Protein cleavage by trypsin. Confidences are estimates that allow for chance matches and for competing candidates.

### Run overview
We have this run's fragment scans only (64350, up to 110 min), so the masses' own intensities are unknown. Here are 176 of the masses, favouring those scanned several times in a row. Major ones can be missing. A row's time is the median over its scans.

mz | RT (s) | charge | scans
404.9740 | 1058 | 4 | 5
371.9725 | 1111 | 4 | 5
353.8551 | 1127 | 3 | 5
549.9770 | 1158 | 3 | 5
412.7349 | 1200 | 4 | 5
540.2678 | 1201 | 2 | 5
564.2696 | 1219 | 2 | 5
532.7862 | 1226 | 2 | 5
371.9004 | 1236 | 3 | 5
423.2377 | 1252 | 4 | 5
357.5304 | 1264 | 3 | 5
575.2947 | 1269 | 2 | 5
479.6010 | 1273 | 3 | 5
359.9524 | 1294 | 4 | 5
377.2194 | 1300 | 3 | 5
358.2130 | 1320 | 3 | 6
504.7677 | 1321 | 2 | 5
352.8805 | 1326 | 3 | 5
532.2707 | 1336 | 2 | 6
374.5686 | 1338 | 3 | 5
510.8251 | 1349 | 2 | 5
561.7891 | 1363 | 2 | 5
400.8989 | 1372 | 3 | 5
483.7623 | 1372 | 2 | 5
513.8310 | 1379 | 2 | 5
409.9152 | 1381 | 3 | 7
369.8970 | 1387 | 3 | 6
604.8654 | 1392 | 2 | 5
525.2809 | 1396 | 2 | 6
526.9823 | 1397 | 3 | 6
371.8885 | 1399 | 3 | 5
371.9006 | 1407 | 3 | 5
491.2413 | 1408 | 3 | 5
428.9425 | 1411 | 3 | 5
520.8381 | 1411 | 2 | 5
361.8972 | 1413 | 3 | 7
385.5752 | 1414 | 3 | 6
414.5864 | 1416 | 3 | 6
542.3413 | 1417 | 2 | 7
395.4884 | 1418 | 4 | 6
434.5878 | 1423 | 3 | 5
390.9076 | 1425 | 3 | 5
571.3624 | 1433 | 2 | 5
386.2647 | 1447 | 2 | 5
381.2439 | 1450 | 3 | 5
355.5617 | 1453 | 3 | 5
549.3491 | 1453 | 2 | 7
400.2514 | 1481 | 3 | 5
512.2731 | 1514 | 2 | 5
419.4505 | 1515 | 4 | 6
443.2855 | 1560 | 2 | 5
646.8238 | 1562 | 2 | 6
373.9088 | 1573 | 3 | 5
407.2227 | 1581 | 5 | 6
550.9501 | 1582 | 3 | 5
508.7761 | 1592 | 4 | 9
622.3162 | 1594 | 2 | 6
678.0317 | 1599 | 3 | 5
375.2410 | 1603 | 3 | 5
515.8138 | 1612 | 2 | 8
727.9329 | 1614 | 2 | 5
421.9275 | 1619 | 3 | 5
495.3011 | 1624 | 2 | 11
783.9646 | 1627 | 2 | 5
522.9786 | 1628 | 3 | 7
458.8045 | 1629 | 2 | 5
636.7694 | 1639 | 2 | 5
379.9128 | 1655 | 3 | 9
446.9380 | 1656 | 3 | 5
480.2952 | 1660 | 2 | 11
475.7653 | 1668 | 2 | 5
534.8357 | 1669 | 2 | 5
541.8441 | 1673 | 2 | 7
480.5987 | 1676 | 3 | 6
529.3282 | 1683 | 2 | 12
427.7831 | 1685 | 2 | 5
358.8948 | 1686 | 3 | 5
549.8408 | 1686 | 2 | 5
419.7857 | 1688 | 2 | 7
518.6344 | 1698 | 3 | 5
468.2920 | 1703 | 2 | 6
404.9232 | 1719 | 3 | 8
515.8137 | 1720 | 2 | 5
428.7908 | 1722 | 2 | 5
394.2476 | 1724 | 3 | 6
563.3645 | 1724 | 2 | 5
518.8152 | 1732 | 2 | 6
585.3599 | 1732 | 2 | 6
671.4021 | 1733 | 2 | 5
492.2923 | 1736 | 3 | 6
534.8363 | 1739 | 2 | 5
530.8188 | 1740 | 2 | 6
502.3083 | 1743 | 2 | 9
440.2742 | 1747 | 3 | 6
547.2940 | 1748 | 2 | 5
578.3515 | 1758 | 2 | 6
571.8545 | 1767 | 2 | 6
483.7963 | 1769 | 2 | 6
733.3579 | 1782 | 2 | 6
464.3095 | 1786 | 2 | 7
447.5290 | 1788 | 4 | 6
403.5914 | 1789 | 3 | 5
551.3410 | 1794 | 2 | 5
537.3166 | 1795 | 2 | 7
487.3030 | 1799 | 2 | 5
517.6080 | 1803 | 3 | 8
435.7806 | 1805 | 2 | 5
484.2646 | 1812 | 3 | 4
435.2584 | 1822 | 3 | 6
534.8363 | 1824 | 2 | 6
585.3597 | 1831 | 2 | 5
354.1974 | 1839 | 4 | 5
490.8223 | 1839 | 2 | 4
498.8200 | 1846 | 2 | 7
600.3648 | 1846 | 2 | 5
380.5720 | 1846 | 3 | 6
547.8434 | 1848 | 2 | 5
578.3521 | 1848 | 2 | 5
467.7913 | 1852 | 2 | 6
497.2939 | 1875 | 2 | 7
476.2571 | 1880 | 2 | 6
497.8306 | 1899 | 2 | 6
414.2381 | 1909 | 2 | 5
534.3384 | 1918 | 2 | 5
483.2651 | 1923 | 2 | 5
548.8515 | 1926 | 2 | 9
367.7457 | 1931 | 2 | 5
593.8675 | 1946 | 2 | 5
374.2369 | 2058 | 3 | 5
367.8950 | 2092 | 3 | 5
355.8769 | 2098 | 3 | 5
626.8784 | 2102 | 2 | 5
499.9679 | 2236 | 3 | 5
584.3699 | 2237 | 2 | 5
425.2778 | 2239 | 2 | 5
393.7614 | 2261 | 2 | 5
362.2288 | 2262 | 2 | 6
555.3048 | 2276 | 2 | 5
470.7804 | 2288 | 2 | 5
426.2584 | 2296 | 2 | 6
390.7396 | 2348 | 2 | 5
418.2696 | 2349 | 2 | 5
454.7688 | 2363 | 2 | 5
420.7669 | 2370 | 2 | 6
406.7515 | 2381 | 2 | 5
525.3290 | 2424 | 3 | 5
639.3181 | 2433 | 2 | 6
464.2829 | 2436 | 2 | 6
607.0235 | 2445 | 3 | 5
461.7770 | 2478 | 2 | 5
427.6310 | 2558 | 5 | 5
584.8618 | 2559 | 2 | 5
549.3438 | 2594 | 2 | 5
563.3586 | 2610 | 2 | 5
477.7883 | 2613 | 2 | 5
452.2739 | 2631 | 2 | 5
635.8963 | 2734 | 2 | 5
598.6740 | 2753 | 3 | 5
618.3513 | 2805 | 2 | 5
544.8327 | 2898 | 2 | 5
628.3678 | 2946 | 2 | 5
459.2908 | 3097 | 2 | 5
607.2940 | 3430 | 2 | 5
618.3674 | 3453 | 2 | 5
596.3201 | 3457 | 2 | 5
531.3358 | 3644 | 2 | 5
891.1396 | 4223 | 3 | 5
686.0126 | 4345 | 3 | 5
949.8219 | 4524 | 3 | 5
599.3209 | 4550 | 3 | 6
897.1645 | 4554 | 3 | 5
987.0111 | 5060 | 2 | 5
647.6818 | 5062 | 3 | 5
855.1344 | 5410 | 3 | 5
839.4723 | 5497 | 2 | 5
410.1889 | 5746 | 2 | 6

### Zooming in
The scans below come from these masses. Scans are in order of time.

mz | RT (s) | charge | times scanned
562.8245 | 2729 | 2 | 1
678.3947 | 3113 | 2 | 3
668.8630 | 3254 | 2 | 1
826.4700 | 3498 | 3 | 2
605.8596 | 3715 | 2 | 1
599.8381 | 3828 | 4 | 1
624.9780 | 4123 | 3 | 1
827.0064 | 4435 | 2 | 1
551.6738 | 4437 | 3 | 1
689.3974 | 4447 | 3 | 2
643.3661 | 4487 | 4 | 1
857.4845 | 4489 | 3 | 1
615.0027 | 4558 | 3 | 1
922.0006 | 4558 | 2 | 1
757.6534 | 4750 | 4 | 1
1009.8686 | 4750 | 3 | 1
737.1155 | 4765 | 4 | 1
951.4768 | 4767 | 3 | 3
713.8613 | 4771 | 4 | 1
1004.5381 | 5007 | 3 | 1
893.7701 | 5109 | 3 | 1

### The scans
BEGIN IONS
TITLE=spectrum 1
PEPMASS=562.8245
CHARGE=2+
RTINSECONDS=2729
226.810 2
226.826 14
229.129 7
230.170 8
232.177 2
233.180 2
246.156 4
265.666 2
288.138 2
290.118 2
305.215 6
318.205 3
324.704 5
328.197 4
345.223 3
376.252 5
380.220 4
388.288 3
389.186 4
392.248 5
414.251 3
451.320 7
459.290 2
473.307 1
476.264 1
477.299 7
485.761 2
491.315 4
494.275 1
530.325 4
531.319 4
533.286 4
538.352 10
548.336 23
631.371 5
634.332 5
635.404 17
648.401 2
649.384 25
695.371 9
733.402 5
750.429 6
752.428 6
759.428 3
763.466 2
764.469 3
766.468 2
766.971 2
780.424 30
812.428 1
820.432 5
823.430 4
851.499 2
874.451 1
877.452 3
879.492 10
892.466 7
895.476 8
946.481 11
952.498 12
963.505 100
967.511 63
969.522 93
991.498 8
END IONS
Marked peaks: 246.16 y2, 345.22 y3, 476.26 y4, 533.29 y5, 634.33 y6, 733.40 y7, 392.25 b1, 491.32 b2, 649.38 b4, 780.42 b5, 879.49 b6, 229.13 y2-NH3, 328.20 y3-NH3, 473.31 b2-H2O, 631.37 b4-H2O, 752.43 a5, 851.50 a6, 305.22 tag ion
Best hit: (tmtpro)-SVTGMVAR
How sure: very strong

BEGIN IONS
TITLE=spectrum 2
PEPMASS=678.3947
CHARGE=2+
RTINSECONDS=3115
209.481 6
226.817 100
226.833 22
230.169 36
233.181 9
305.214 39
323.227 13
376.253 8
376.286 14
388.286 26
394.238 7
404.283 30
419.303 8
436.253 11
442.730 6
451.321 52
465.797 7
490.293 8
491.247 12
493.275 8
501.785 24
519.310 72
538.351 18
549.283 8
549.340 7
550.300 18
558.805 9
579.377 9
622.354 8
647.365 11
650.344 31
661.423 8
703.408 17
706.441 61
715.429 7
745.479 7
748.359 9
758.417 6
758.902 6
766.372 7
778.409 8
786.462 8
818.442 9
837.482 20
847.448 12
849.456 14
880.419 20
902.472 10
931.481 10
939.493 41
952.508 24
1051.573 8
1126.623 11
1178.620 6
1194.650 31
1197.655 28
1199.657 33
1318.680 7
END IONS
Marked peaks: 451.32 y1, 538.35 y2, 706.44 y4, 837.48 y5, 952.51 y6, 404.28 b1, 519.31 b2, 650.34 b3, 818.44 b5, 376.29 a1, 622.35 a3, 305.21 tag ion
Best hit: (tmtpro)-VDMPASK(tmtpro)
How sure: very strong

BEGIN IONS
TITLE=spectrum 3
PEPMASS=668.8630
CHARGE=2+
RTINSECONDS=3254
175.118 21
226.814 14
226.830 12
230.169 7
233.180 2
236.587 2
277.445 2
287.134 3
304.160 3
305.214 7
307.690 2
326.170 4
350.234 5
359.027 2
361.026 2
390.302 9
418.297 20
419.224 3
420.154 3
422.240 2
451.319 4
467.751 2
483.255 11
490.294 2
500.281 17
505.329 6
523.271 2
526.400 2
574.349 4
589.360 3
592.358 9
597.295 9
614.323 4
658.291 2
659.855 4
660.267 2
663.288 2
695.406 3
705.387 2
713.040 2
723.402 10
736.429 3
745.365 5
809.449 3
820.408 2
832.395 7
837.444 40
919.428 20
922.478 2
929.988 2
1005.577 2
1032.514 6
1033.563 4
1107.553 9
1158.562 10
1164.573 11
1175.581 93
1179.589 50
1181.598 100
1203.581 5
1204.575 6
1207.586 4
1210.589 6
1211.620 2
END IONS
Marked peaks: 175.12 y1, 304.16 y2, 500.28 y4, 614.32 y5, 745.37 y6, 832.40 y7, 919.43 y8, 418.30 b1, 505.33 b2, 592.36 b3, 723.40 b4, 837.44 b5, 1033.56 b7, 287.13 y2-NH3, 483.26 y4-NH3, 597.30 y5-NH3, 574.35 b3-H2O, 705.39 b4-H2O, 390.30 a1, 695.41 a4, 809.45 a5, 659.86 precursor-H2O++, 326.17 internal PVE, 420.15 internal SSMN, 305.21 tag ion
Best hit: (tmtpro)-LSSMNPVER
How sure: very strong

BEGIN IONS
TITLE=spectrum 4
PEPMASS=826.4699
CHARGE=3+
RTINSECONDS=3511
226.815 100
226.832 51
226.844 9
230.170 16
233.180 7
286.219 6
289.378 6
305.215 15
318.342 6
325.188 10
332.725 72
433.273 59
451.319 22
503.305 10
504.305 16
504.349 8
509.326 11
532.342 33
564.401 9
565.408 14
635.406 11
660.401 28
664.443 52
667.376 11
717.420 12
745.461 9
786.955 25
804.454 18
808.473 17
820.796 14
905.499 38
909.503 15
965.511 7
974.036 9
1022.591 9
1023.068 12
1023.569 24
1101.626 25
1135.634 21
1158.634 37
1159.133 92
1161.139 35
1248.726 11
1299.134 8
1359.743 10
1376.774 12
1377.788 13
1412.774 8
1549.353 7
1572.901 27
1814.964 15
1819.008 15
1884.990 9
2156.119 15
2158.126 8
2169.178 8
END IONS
Marked peaks: 664.44 y3, 332.73 y3++, 1135.63 y7, 1248.73 y8, 1376.77 y9, 1572.90 y11, 786.96 y11++, 909.50 y14++, 1023.07 y16++, 433.27 b1, 532.34 b2, 660.40 b3, 717.42 b4, 804.45 b5, 905.50 b6, 1101.63 b8, 1359.74 y9-NH3, 504.35 a2, 820.80 precursor-NH3+++, 325.19 internal PVQ, 305.22 tag ion, 1023.57 y16++ isotope, 1377.79 y9 isotope
Best hit: (tmtpro)-QVQGSTPVQLNLEN(deam)GK(tmtpro)R
How sure: very strong

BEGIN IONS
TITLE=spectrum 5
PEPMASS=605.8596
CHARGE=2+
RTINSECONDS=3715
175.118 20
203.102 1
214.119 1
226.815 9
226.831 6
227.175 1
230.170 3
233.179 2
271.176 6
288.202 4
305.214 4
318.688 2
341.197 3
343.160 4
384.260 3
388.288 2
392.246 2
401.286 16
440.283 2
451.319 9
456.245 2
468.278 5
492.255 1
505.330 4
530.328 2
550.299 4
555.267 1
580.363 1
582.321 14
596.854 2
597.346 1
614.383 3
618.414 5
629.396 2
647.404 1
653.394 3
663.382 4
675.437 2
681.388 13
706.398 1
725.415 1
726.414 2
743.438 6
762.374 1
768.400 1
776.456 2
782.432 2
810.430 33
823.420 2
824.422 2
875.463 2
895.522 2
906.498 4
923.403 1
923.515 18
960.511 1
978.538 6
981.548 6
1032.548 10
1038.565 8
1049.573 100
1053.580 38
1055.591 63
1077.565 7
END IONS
Marked peaks: 175.12 y1, 288.20 y2, 401.29 y3, 530.33 y4, 629.40 y5, 743.44 y6, 468.28 b1, 582.32 b2, 681.39 b3, 810.43 b4, 923.52 b5, 271.18 y2-NH3, 384.26 y3-NH3, 726.41 y6-NH3, 663.38 b3-H2O, 440.28 a1, 653.39 a3, 782.43 a4, 895.52 a5, 596.85 precursor-H2O++, 597.35 precursor-NH3++, 343.16 internal NVE, 456.25 internal NVEL, 305.21 tag ion
Best hit: (tmtpro)-YNVELIR
How sure: very strong

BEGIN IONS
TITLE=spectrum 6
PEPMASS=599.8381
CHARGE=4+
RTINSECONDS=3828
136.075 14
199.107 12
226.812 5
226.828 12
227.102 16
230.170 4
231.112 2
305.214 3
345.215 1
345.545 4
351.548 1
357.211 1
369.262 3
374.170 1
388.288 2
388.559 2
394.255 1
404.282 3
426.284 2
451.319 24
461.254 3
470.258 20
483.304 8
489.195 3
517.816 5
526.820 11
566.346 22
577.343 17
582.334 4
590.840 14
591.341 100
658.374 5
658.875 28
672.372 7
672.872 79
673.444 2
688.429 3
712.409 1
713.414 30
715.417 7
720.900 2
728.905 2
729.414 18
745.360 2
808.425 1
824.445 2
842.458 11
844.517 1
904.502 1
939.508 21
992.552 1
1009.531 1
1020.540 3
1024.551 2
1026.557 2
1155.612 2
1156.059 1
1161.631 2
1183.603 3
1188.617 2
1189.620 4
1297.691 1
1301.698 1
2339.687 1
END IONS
Marked peaks: 451.32 y1, 566.35 y2, 713.41 y3, 357.21 y3++, 842.46 y4, 939.51 y5, 470.26 y5++, 369.26 b1++, 426.28 b2++, 483.30 b3++, 526.82 b4++, 591.34 b5++, 672.87 b6++, 729.41 b7++, 824.45 y4-H2O, 461.25 y5-H2O++, 517.82 b4-H2O++, 582.33 b5-H2O++, 720.90 b7-NH3++, 199.11 internal PE-CO, 227.10 internal PE, 374.17 internal PEF, 489.20 internal PEFD, 136.08 imm Y, 305.21 tag ion
Best hit: (tmtpro)-K(tmtpro)NNSEYIPEFDK(tmtpro)
How sure: very strong

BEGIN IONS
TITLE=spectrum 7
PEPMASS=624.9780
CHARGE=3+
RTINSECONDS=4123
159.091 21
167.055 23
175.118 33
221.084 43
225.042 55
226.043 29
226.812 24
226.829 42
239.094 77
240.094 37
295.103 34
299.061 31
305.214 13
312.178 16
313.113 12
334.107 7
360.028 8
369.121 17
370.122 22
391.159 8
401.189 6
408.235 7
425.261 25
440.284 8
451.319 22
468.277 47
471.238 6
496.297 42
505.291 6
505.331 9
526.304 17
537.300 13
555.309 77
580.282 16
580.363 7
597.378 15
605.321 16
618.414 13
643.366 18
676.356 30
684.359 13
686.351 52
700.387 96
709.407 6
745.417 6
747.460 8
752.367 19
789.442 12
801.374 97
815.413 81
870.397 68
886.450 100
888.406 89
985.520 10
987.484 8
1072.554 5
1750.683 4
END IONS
Marked peaks: 175.12 y1, 312.18 y2, 425.26 y3, 496.30 y4, 643.37 y5, 700.39 y6, 815.41 y7, 886.45 y8, 985.52 y9, 1072.55 y10, 468.28 b1, 555.31 b2, 686.35 b3, 801.37 b4, 888.41 b5, 987.48 b6, 408.24 y3-NH3, 537.30 b2-H2O, 870.40 b5-H2O, 440.28 a1, 334.11 internal SMD, 391.16 internal ADGF, 305.21 tag ion
Best hit: (tmtpro)-YSMDSVADGFALHR
How sure: very strong

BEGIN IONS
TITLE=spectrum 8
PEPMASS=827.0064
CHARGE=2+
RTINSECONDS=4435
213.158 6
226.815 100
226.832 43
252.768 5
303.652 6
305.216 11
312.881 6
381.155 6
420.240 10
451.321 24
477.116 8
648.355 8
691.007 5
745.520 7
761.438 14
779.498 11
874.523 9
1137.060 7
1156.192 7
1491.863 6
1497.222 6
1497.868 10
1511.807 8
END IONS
Marked peaks: 451.32 y1, 779.50 y4, 420.24 b1, 648.36 b3, 761.44 b4, 874.52 b5, 305.22 tag ion
Best hit: (tmtpro)-DEVILTLNK(tmtpro)
How sure: very strong

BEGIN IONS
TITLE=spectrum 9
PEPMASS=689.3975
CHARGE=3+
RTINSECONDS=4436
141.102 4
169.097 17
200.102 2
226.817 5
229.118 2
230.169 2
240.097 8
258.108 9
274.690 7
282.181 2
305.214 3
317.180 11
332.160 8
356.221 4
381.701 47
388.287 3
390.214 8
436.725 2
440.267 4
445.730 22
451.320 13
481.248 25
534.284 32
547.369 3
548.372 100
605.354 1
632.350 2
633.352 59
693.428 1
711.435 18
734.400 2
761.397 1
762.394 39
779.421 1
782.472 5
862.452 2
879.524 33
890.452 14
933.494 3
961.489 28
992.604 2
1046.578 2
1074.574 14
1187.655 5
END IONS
Marked peaks: 451.32 y1, 548.37 y2, 274.69 y2++, 711.44 y3, 356.22 y3++, 782.47 y4, 879.52 y5, 440.27 y5++, 992.60 y6, 534.28 b3, 633.35 b4, 762.39 b5, 890.45 b6, 961.49 b7, 1074.57 b8, 1187.66 b9, 693.43 y3-H2O, 605.35 a4, 734.40 a5, 862.45 a6, 933.49 a7, 1046.58 a8, 141.10 internal PA-CO, 169.10 internal PA, 200.10 internal QA, 229.12 internal VE, 240.10 internal EQ-H2O, 258.11 internal EQ, 282.18 internal LPA, 332.16 internal PAY, 305.21 tag ion
Best hit: (tmtpro)-GGDVEQALLPAYPK(tmtpro)
How sure: very strong

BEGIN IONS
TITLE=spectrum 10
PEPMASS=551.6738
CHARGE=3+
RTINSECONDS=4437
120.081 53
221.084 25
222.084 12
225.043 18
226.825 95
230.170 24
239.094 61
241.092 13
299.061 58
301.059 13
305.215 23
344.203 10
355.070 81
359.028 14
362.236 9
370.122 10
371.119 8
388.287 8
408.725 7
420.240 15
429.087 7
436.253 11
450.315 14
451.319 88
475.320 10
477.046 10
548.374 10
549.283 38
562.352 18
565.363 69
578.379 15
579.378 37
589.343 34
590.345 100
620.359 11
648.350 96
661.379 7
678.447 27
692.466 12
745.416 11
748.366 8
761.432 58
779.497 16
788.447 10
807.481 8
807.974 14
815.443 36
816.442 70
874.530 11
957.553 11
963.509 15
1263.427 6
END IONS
The same neutral mass as scan 8, at another charge and at about the same time. Recurring here: scan 8's b1, b3, b4, y1 and y4.
Marked peaks: 451.32 y1, 565.36 y2, 678.45 y3, 779.50 y4, 420.24 b1, 549.28 b2, 648.35 b3, 761.43 b4, 957.55 b6-H2O, 620.36 a3, 305.22 tag ion
Best hit: (tmtpro)-DEVILTLNK(tmtpro)
How sure: very strong
Likely interfering peptide: (tmtpro)-GLDPEFLQK(tmtpro), charge 3, m/z 552.33; its peaks: 475.32 b2, 579.38 y2, 590.35 b3, 692.47 y3, 816.44 b5, 963.51 b6

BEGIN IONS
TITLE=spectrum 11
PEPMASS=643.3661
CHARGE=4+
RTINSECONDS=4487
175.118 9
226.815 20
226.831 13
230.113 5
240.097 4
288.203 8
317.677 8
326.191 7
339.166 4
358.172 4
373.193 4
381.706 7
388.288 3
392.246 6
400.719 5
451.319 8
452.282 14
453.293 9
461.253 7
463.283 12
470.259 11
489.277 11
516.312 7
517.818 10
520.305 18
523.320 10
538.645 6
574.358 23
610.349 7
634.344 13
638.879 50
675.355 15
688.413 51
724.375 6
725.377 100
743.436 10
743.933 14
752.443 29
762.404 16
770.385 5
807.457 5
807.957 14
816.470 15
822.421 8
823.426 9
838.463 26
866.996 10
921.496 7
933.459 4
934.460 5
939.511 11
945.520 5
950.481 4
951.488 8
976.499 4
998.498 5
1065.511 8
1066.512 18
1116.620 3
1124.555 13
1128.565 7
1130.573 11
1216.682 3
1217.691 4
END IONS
Marked peaks: 175.12 y1, 453.29 y5++, 517.82 y6++, 574.36 y7++, 638.88 y8++, 688.41 y9++, 752.44 y10++, 816.47 y11++, 867.00 y12++, 452.28 b1, 523.32 b2, 610.35 b3, 725.38 b4, 838.46 b5, 939.51 b6, 743.44 y10-H2O++, 743.93 y10-NH3++, 807.96 y11-NH3++, 921.50 b6-H2O, 230.11 internal TQ, 358.17 internal TQQ, 470.26 internal QVEL
Best hit: (tmtpro)-FASDITQQVELEQAVK(tmtpro)R
How sure: very strong
Likely interfering peptide: (tmtpro)-SAGNQVDQFWSNIR, charge 3, m/z 642.66; its peaks: 288.20 y2, 463.28 b2, 489.28 y4, 520.31 b3, 634.34 b4, 675.36 y5, 762.40 b5, 822.42 y6, 950.48 y7, 976.50 b7, 1065.51 y8

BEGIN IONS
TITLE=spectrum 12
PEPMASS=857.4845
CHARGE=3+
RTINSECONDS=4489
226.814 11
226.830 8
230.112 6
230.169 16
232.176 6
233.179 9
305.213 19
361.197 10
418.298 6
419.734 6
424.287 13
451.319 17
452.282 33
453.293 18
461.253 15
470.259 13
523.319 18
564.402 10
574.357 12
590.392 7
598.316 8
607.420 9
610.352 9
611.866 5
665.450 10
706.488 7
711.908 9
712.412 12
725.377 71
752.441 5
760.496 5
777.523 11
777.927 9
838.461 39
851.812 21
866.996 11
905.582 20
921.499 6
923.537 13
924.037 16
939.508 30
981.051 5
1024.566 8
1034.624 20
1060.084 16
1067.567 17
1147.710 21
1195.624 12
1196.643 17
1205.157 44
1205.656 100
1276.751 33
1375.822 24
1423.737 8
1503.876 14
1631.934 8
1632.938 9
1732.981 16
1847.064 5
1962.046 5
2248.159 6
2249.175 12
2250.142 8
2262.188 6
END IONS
Same neutral mass as scan 11, at another charge and at about the same time. Shared peaks include scan 11's b3, b4, b5, b6, y5++, y7++, y10++ and y12++.
Marked peaks: 607.42 y2, 706.49 y3, 777.52 y4, 905.58 y5, 453.29 y5++, 1034.62 y6, 1147.71 y7, 574.36 y7++, 1276.75 y8, 1375.82 y9, 1503.88 y10, 752.44 y10++, 1631.93 y11, 1732.98 y12, 867.00 y12++, 923.54 y13++, 981.05 y14++, 1024.57 y15++, 1060.08 y16++, 452.28 b1, 523.32 b2, 610.35 b3, 725.38 b4, 838.46 b5, 939.51 b6, 1067.57 b7, 1195.62 b8, 1423.74 b10, 590.39 y2-NH3, 760.50 y4-NH3, 921.50 b6-H2O, 424.29 a1, 851.81 precursor-NH3+++, 230.11 internal TQ, 470.26 internal QVEL, 305.21 tag ion, 924.04 y13++ isotope, 1632.94 y11 isotope
Best hit: (tmtpro)-FASDITQQVELEQAVK(tmtpro)R
How sure: very strong

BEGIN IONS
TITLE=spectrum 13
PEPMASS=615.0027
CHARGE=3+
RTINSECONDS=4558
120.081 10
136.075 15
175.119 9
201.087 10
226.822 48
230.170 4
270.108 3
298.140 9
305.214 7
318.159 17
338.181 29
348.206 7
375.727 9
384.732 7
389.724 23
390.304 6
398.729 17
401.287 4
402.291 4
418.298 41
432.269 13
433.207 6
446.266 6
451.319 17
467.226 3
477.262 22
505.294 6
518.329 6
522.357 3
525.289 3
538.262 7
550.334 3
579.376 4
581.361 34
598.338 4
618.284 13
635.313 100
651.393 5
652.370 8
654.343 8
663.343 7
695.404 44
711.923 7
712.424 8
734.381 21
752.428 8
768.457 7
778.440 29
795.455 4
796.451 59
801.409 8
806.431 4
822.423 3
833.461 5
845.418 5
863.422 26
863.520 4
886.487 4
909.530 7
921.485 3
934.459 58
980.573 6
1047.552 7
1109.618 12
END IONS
Marked peaks: 175.12 y1, 338.18 y2, 467.23 y3, 538.26 y4, 635.31 y5, 318.16 y5++, 734.38 y6, 863.42 y7, 934.46 y8, 1047.55 y9, 418.30 b1, 581.36 b2, 695.40 b3, 796.45 b4, 909.53 b5, 980.57 b6, 1109.62 b7, 618.28 y5-NH3, 845.42 y7-H2O, 778.44 b4-H2O, 390.30 a1, 768.46 a4, 201.09 internal AE, 298.14 internal PAE, 136.08 imm Y, 305.21 tag ion
Best hit: (tmtpro)-IYNTLAEVPAEYR
How sure: very strong

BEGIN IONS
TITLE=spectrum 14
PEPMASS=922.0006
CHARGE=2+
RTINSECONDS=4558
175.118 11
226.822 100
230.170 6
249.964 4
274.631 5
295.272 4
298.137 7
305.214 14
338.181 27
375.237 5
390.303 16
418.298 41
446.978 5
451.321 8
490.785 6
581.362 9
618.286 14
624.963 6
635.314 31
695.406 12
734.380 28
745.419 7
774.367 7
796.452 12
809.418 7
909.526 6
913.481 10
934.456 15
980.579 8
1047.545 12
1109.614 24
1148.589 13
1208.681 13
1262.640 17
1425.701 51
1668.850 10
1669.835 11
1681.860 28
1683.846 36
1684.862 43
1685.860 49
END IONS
The same neutral mass as scan 13, in a different charge state and at about the same time. Shared peaks include that scan's b6, b7, y1, y2, y5, y6, y8 and y9.
Marked peaks: 175.12 y1, 338.18 y2, 635.31 y5, 734.38 y6, 934.46 y8, 1047.55 y9, 1148.59 y10, 1262.64 y11, 1425.70 y12, 418.30 b1, 581.36 b2, 695.41 b3, 796.45 b4, 909.53 b5, 980.58 b6, 1109.61 b7, 1208.68 b8, 618.29 y5-NH3, 390.30 a1, 913.48 precursor-NH3++, 298.14 internal PAE, 305.21 tag ion
Best hit: (tmtpro)-IYNTLAEVPAEYR
How sure: very strong

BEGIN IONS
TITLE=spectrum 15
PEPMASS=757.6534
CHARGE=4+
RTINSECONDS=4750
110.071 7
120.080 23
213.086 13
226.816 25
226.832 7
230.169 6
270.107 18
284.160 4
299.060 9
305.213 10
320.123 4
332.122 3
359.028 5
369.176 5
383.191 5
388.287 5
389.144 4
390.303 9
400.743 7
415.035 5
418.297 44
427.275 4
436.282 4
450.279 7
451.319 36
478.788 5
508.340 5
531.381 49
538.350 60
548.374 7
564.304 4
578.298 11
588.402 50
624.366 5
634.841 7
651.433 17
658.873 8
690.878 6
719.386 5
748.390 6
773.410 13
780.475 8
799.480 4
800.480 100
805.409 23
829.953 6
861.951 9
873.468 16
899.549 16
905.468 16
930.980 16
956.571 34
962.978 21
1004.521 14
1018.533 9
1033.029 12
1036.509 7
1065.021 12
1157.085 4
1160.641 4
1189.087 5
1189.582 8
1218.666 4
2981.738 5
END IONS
Marked peaks: 451.32 y1, 538.35 y2, 651.43 y3, 780.48 y4, 564.30 y7++, 690.88 y9++, 748.39 y10++, 805.41 y11++, 861.95 y12++, 905.47 y13++, 962.98 y14++, 1036.51 y15++, 1065.02 y16++, 418.30 b1, 531.38 b2, 588.40 b3, 800.48 b5, 899.55 b6, 956.57 b7, 1218.67 b9, 1189.09 b19++, 1160.64 y8-CH4SO, 658.87 y9-CH4SO++, 773.41 y11-CH4SO++, 829.95 y12-CH4SO++, 873.47 y13-CH4SO++, 930.98 y14-CH4SO++, 1004.52 y15-CH4SO++, 1033.03 y16-CH4SO++, 390.30 a1, 213.09 internal PD, 270.11 internal GPD, 320.12 internal GFD, 369.18 internal GPDV, 383.19 internal LGPD, 120.08 imm F, 305.21 tag ion, 1189.58 b19++ isotope
Best hit: (tmtpro)-LLGPDVGFDSINDRPM(ox)AEELSK(tmtpro)
How sure: very strong

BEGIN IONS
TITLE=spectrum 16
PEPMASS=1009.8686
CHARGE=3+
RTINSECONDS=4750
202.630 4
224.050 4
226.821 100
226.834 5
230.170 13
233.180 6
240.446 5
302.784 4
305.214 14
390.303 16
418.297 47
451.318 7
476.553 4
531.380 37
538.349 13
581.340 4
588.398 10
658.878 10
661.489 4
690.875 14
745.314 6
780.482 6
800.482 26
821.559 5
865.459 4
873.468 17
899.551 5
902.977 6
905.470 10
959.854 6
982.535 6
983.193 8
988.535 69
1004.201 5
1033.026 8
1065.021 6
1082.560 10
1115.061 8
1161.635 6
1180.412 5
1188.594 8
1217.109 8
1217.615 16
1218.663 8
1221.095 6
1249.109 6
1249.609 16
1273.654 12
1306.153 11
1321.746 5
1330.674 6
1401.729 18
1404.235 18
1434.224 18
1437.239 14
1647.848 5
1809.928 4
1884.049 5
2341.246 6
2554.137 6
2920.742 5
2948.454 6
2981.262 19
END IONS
The same neutral mass as scan 15, at another charge and at about the same time. The peaks in common include that scan's b6, b9, y1, y2, y4, y9++, y13++ and y16++.
Marked peaks: 451.32 y1, 538.35 y2, 780.48 y4, 690.88 y9++, 1809.93 y13, 905.47 y13++, 1065.02 y16++, 1249.11 y20++, 418.30 b1, 531.38 b2, 588.40 b3, 800.48 b5, 899.55 b6, 1218.66 b9, 1647.85 b13, 658.88 y9-CH4SO++, 873.47 y13-CH4SO++, 1033.03 y16-CH4SO++, 1217.11 y20-CH4SO++, 390.30 a1, 988.54 precursor-CH4SO+++, 305.21 tag ion, 1217.62 y20-CH4SO++ isotope, 1249.61 y20++ isotope
Best hit: (tmtpro)-LLGPDVGFDSINDRPM(ox)AEELSK(tmtpro)
How sure: strong

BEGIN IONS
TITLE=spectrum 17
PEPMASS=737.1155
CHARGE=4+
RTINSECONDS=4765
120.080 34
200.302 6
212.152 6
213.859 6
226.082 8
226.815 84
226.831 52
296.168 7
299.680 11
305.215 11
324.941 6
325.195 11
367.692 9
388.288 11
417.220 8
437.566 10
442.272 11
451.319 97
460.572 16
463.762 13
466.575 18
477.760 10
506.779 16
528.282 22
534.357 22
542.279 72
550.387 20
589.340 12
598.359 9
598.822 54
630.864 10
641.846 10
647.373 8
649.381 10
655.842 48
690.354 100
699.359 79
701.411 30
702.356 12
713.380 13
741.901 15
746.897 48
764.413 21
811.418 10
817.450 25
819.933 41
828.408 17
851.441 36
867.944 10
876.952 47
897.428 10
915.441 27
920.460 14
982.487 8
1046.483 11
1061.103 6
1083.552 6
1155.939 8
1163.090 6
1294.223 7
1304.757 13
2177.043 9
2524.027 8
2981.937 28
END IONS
Marked peaks: 451.32 y1, 598.36 y2, 299.68 y2++, 713.38 y3, 828.41 y4, 915.44 y5, 1046.48 y6, 442.27 b1, 589.34 b2, 817.45 b4, 477.76 b5++, 1083.55 b6, 542.28 b6++, 598.82 b7++, 655.84 b8++, 437.57 b8+++, 699.36 b9++, 466.58 b9+++, 819.93 b11++, 876.95 b12++, 534.36 y2-CH4SO, 649.38 y3-CH4SO, 764.41 y4-CH4SO, 851.44 y5-CH4SO, 897.43 y5-H2O, 690.35 b9-H2O++, 746.90 b10-H2O++, 811.42 b11-NH3++, 867.94 b12-H2O++, 982.49 precursor+++, 120.08 imm F, 305.22 tag ion
Best hit: (tmtpro)-HFIDHEINSIQNFMSDDM(ox)K(tmtpro)
How sure: very strong

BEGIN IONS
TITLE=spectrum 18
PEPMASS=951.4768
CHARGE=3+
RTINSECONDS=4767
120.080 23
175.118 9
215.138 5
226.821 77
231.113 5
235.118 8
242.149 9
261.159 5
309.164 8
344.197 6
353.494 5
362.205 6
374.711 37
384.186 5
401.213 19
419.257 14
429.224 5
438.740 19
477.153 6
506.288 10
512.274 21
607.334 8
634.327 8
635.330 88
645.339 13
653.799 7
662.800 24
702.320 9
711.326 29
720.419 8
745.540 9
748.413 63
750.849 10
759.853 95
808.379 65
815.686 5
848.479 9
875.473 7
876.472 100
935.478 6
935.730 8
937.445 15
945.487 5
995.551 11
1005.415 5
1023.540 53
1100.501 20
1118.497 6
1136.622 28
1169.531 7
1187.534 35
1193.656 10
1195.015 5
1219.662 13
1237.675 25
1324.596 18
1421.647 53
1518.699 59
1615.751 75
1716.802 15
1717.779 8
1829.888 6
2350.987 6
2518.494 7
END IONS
Marked peaks: 175.12 y1, 401.21 y3, 645.34 y5, 937.45 y7, 1100.50 y8, 1187.53 y9, 1324.60 y10, 662.80 y10++, 1421.65 y11, 711.33 y11++, 1518.70 y12, 759.85 y12++, 1615.75 y13, 808.38 y13++, 1716.80 y14, 1829.89 y15, 419.26 b1, 506.29 b2, 635.33 b3, 748.41 b4, 876.47 b5, 1023.54 b6, 1136.62 b7, 1237.68 b8, 384.19 y3-NH3, 1169.53 y9-H2O, 653.80 y10-H2O++, 702.32 y11-H2O++, 750.85 y12-H2O++, 1219.66 b8-H2O, 607.33 a3, 720.42 a4, 848.48 a5, 995.55 a6, 215.14 internal LT, 235.12 internal PH, 242.15 internal IQ, 261.16 internal FL, 344.20 internal FLT-H2O, 362.21 internal FLT, 429.22 internal PPPH, 120.08 imm F
Best hit: (tmtpro)-NSEIQFLTPPPHSYYEMIPER
How sure: moderate
Competing matches: (tmtpro)-NSEIQFLTPPPHSYYEMLPER (very weak)
I/L variants: identical fragment masses.

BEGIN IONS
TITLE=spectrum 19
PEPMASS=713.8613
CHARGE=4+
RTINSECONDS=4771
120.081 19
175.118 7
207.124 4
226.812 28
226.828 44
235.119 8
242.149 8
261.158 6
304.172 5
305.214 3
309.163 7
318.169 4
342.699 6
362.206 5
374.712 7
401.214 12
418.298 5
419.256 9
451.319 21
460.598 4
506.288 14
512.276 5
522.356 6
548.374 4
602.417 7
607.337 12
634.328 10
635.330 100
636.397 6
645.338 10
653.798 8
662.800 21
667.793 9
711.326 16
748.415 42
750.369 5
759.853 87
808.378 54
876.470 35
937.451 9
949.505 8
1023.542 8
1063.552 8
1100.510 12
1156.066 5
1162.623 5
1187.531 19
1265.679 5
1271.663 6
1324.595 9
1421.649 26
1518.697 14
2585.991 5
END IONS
Marked peaks: 175.12 y1, 401.21 y3, 645.34 y5, 1100.51 y8, 1187.53 y9, 1324.60 y10, 662.80 y10++, 1421.65 y11, 711.33 y11++, 1518.70 y12, 759.85 y12++, 808.38 y13++, 419.26 b1, 506.29 b2, 635.33 b3, 748.42 b4, 876.47 b5, 1023.54 b6, 653.80 y10-H2O++, 607.34 a3, 207.12 internal PH-CO, 235.12 internal PH, 242.15 internal IQ, 261.16 internal FL, 362.21 internal FLT, 120.08 imm F, 305.21 tag ion
Best hit: (tmtpro)-NSEIQFLTPPPHSYYEMIPER
How sure: moderate
Competing matches: (tmtpro)-NSEIQFLTPPPHSYYEMLPER (very weak)
I/L variants: identical fragment masses.

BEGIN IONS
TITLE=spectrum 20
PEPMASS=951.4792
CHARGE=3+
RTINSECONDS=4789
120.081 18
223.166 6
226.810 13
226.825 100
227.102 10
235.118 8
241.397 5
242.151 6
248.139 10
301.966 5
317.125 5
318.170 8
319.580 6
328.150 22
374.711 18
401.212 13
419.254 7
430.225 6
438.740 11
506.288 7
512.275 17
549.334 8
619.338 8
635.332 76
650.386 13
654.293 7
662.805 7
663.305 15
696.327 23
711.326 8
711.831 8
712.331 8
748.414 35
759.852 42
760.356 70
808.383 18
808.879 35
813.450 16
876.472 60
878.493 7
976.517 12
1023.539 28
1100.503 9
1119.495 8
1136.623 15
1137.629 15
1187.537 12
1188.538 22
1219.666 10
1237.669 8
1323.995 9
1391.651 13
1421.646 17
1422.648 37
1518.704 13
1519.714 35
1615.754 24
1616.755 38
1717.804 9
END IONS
Marked peaks: 401.21 y3, 1100.50 y8, 1187.54 y9, 662.81 y10++, 1421.65 y11, 711.33 y11++, 1518.70 y12, 759.85 y12++, 1615.75 y13, 808.38 y13++, 419.25 b1, 506.29 b2, 635.33 b3, 748.41 b4, 876.47 b5, 1023.54 b6, 1136.62 b7, 1237.67 b8, 654.29 y10-NH3++, 1219.67 b8-H2O, 120.08 imm F, 711.83 y11++ isotope, 712.33 y11++ 2nd isotope, 760.36 y12++ isotope, 1137.63 b7 isotope, 1616.76 y13 isotope
Best hit: (tmtpro)-NSEIQFLTPPPHSYYEMIPER
How sure: moderate
Competing matches: (tmtpro)-NSEIQFLTPPPHSYYEMLPER (very weak)
I/L variants: identical fragment masses.

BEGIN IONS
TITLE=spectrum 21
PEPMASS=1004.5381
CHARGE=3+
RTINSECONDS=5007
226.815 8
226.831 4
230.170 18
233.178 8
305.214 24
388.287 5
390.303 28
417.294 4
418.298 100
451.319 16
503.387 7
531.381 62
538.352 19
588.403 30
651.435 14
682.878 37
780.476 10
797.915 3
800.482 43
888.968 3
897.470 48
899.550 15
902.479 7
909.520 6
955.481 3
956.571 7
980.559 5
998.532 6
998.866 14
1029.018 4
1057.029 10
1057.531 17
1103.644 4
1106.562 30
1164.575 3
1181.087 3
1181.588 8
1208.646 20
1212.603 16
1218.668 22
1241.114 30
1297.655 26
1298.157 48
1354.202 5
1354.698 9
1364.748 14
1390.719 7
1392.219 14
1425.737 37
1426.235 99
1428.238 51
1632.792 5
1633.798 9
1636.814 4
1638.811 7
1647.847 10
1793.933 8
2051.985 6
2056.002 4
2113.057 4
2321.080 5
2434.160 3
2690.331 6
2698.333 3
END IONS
Relative to scan 16, this peptide measures about 15.99 Da lighter. The peaks in common include scan 16's b3, b5, b6, b9, b13, y1, y2 and y4. Moved by the same mass, divided by the ion's charge: that scan's y9++ to 682.88, y13 to 1793.93, y13++ to 897.47, y16++ to 1057.03, y20++ to 1241.11.
Marked peaks: 451.32 y1, 538.35 y2, 651.44 y3, 780.48 y4, 909.52 y5, 980.56 y6, 1208.65 y8, 1364.75 y9, 682.88 y9++, 1793.93 y13, 897.47 y13++, 2113.06 y16, 1057.03 y16++, 1106.56 y17++, 1212.60 y19++, 1241.11 y20++, 1297.66 y21++, 418.30 b1, 531.38 b2, 588.40 b3, 800.48 b5, 899.55 b6, 956.57 b7, 1103.64 b8, 1218.67 b9, 1647.85 b13, 902.48 b14++, 1181.09 b19++, 390.30 a1, 503.39 a2, 998.53 precursor-H2O+++, 998.87 precursor-NH3+++, 305.21 tag ion, 1057.53 y16++ isotope, 1181.59 b19++ isotope, 1298.16 y21++ isotope
Best hit: (tmtpro)-LLGPDVGFDSINDRPMAEELSK(tmtpro)
How sure: very strong

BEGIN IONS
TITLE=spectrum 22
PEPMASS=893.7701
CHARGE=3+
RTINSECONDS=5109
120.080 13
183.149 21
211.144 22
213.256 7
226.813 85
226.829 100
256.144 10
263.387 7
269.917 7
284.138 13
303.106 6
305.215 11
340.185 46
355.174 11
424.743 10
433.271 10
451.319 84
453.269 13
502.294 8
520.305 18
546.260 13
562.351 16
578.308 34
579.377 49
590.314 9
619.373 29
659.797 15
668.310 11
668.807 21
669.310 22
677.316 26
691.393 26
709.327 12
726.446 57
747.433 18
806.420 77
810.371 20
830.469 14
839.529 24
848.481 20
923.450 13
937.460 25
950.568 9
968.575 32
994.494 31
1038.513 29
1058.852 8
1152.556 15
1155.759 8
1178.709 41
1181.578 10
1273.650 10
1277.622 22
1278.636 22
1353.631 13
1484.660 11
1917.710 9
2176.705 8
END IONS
Marked peaks: 546.26 y5, 709.33 y6, 355.17 y6++, 810.37 y7, 923.45 y8, 994.49 y9, 1277.62 y11, 433.27 b1, 520.31 b2, 619.37 b3, 747.43 b4, 848.48 b5, 1273.65 b8, 502.29 b2-H2O, 830.47 b5-H2O, 120.08 imm F, 305.22 tag ion, 1278.64 y11 isotope
Best hit: (tmtpro)-QSVQTYFDEPWALTYANADR
How sure: very strong

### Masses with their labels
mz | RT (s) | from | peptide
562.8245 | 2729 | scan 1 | (tmtpro)-SVTGMVAR
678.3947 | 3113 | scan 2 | (tmtpro)-VDMPASK(tmtpro)
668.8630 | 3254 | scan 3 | (tmtpro)-LSSMNPVER
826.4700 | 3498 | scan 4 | (tmtpro)-QVQGSTPVQLNLEN(deam)GK(tmtpro)R
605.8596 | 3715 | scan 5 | (tmtpro)-YNVELIR
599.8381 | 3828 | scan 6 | (tmtpro)-K(tmtpro)NNSEYIPEFDK(tmtpro)
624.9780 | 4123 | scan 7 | (tmtpro)-YSMDSVADGFALHR
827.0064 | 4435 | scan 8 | (tmtpro)-DEVILTLNK(tmtpro)
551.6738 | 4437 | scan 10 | (tmtpro)-DEVILTLNK(tmtpro)
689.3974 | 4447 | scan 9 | (tmtpro)-GGDVEQALLPAYPK(tmtpro)
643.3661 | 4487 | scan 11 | (tmtpro)-FASDITQQVELEQAVK(tmtpro)R
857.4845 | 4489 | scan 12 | (tmtpro)-FASDITQQVELEQAVK(tmtpro)R
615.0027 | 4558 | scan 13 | (tmtpro)-IYNTLAEVPAEYR
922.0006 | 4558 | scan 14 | (tmtpro)-IYNTLAEVPAEYR
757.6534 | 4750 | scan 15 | (tmtpro)-LLGPDVGFDSINDRPM(ox)AEELSK(tmtpro)
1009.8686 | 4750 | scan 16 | (tmtpro)-LLGPDVGFDSINDRPM(ox)AEELSK(tmtpro)
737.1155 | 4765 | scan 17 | (tmtpro)-HFIDHEINSIQNFMSDDM(ox)K(tmtpro)
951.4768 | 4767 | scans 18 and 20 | (tmtpro)-NSEIQFLTPPPHSYYEMIPER (I or L uncertain)
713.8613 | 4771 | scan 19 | (tmtpro)-NSEIQFLTPPPHSYYEMIPER (I or L uncertain)
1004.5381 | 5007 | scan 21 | (tmtpro)-LLGPDVGFDSINDRPMAEELSK(tmtpro)
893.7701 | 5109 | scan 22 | (tmtpro)-QSVQTYFDEPWALTYANADR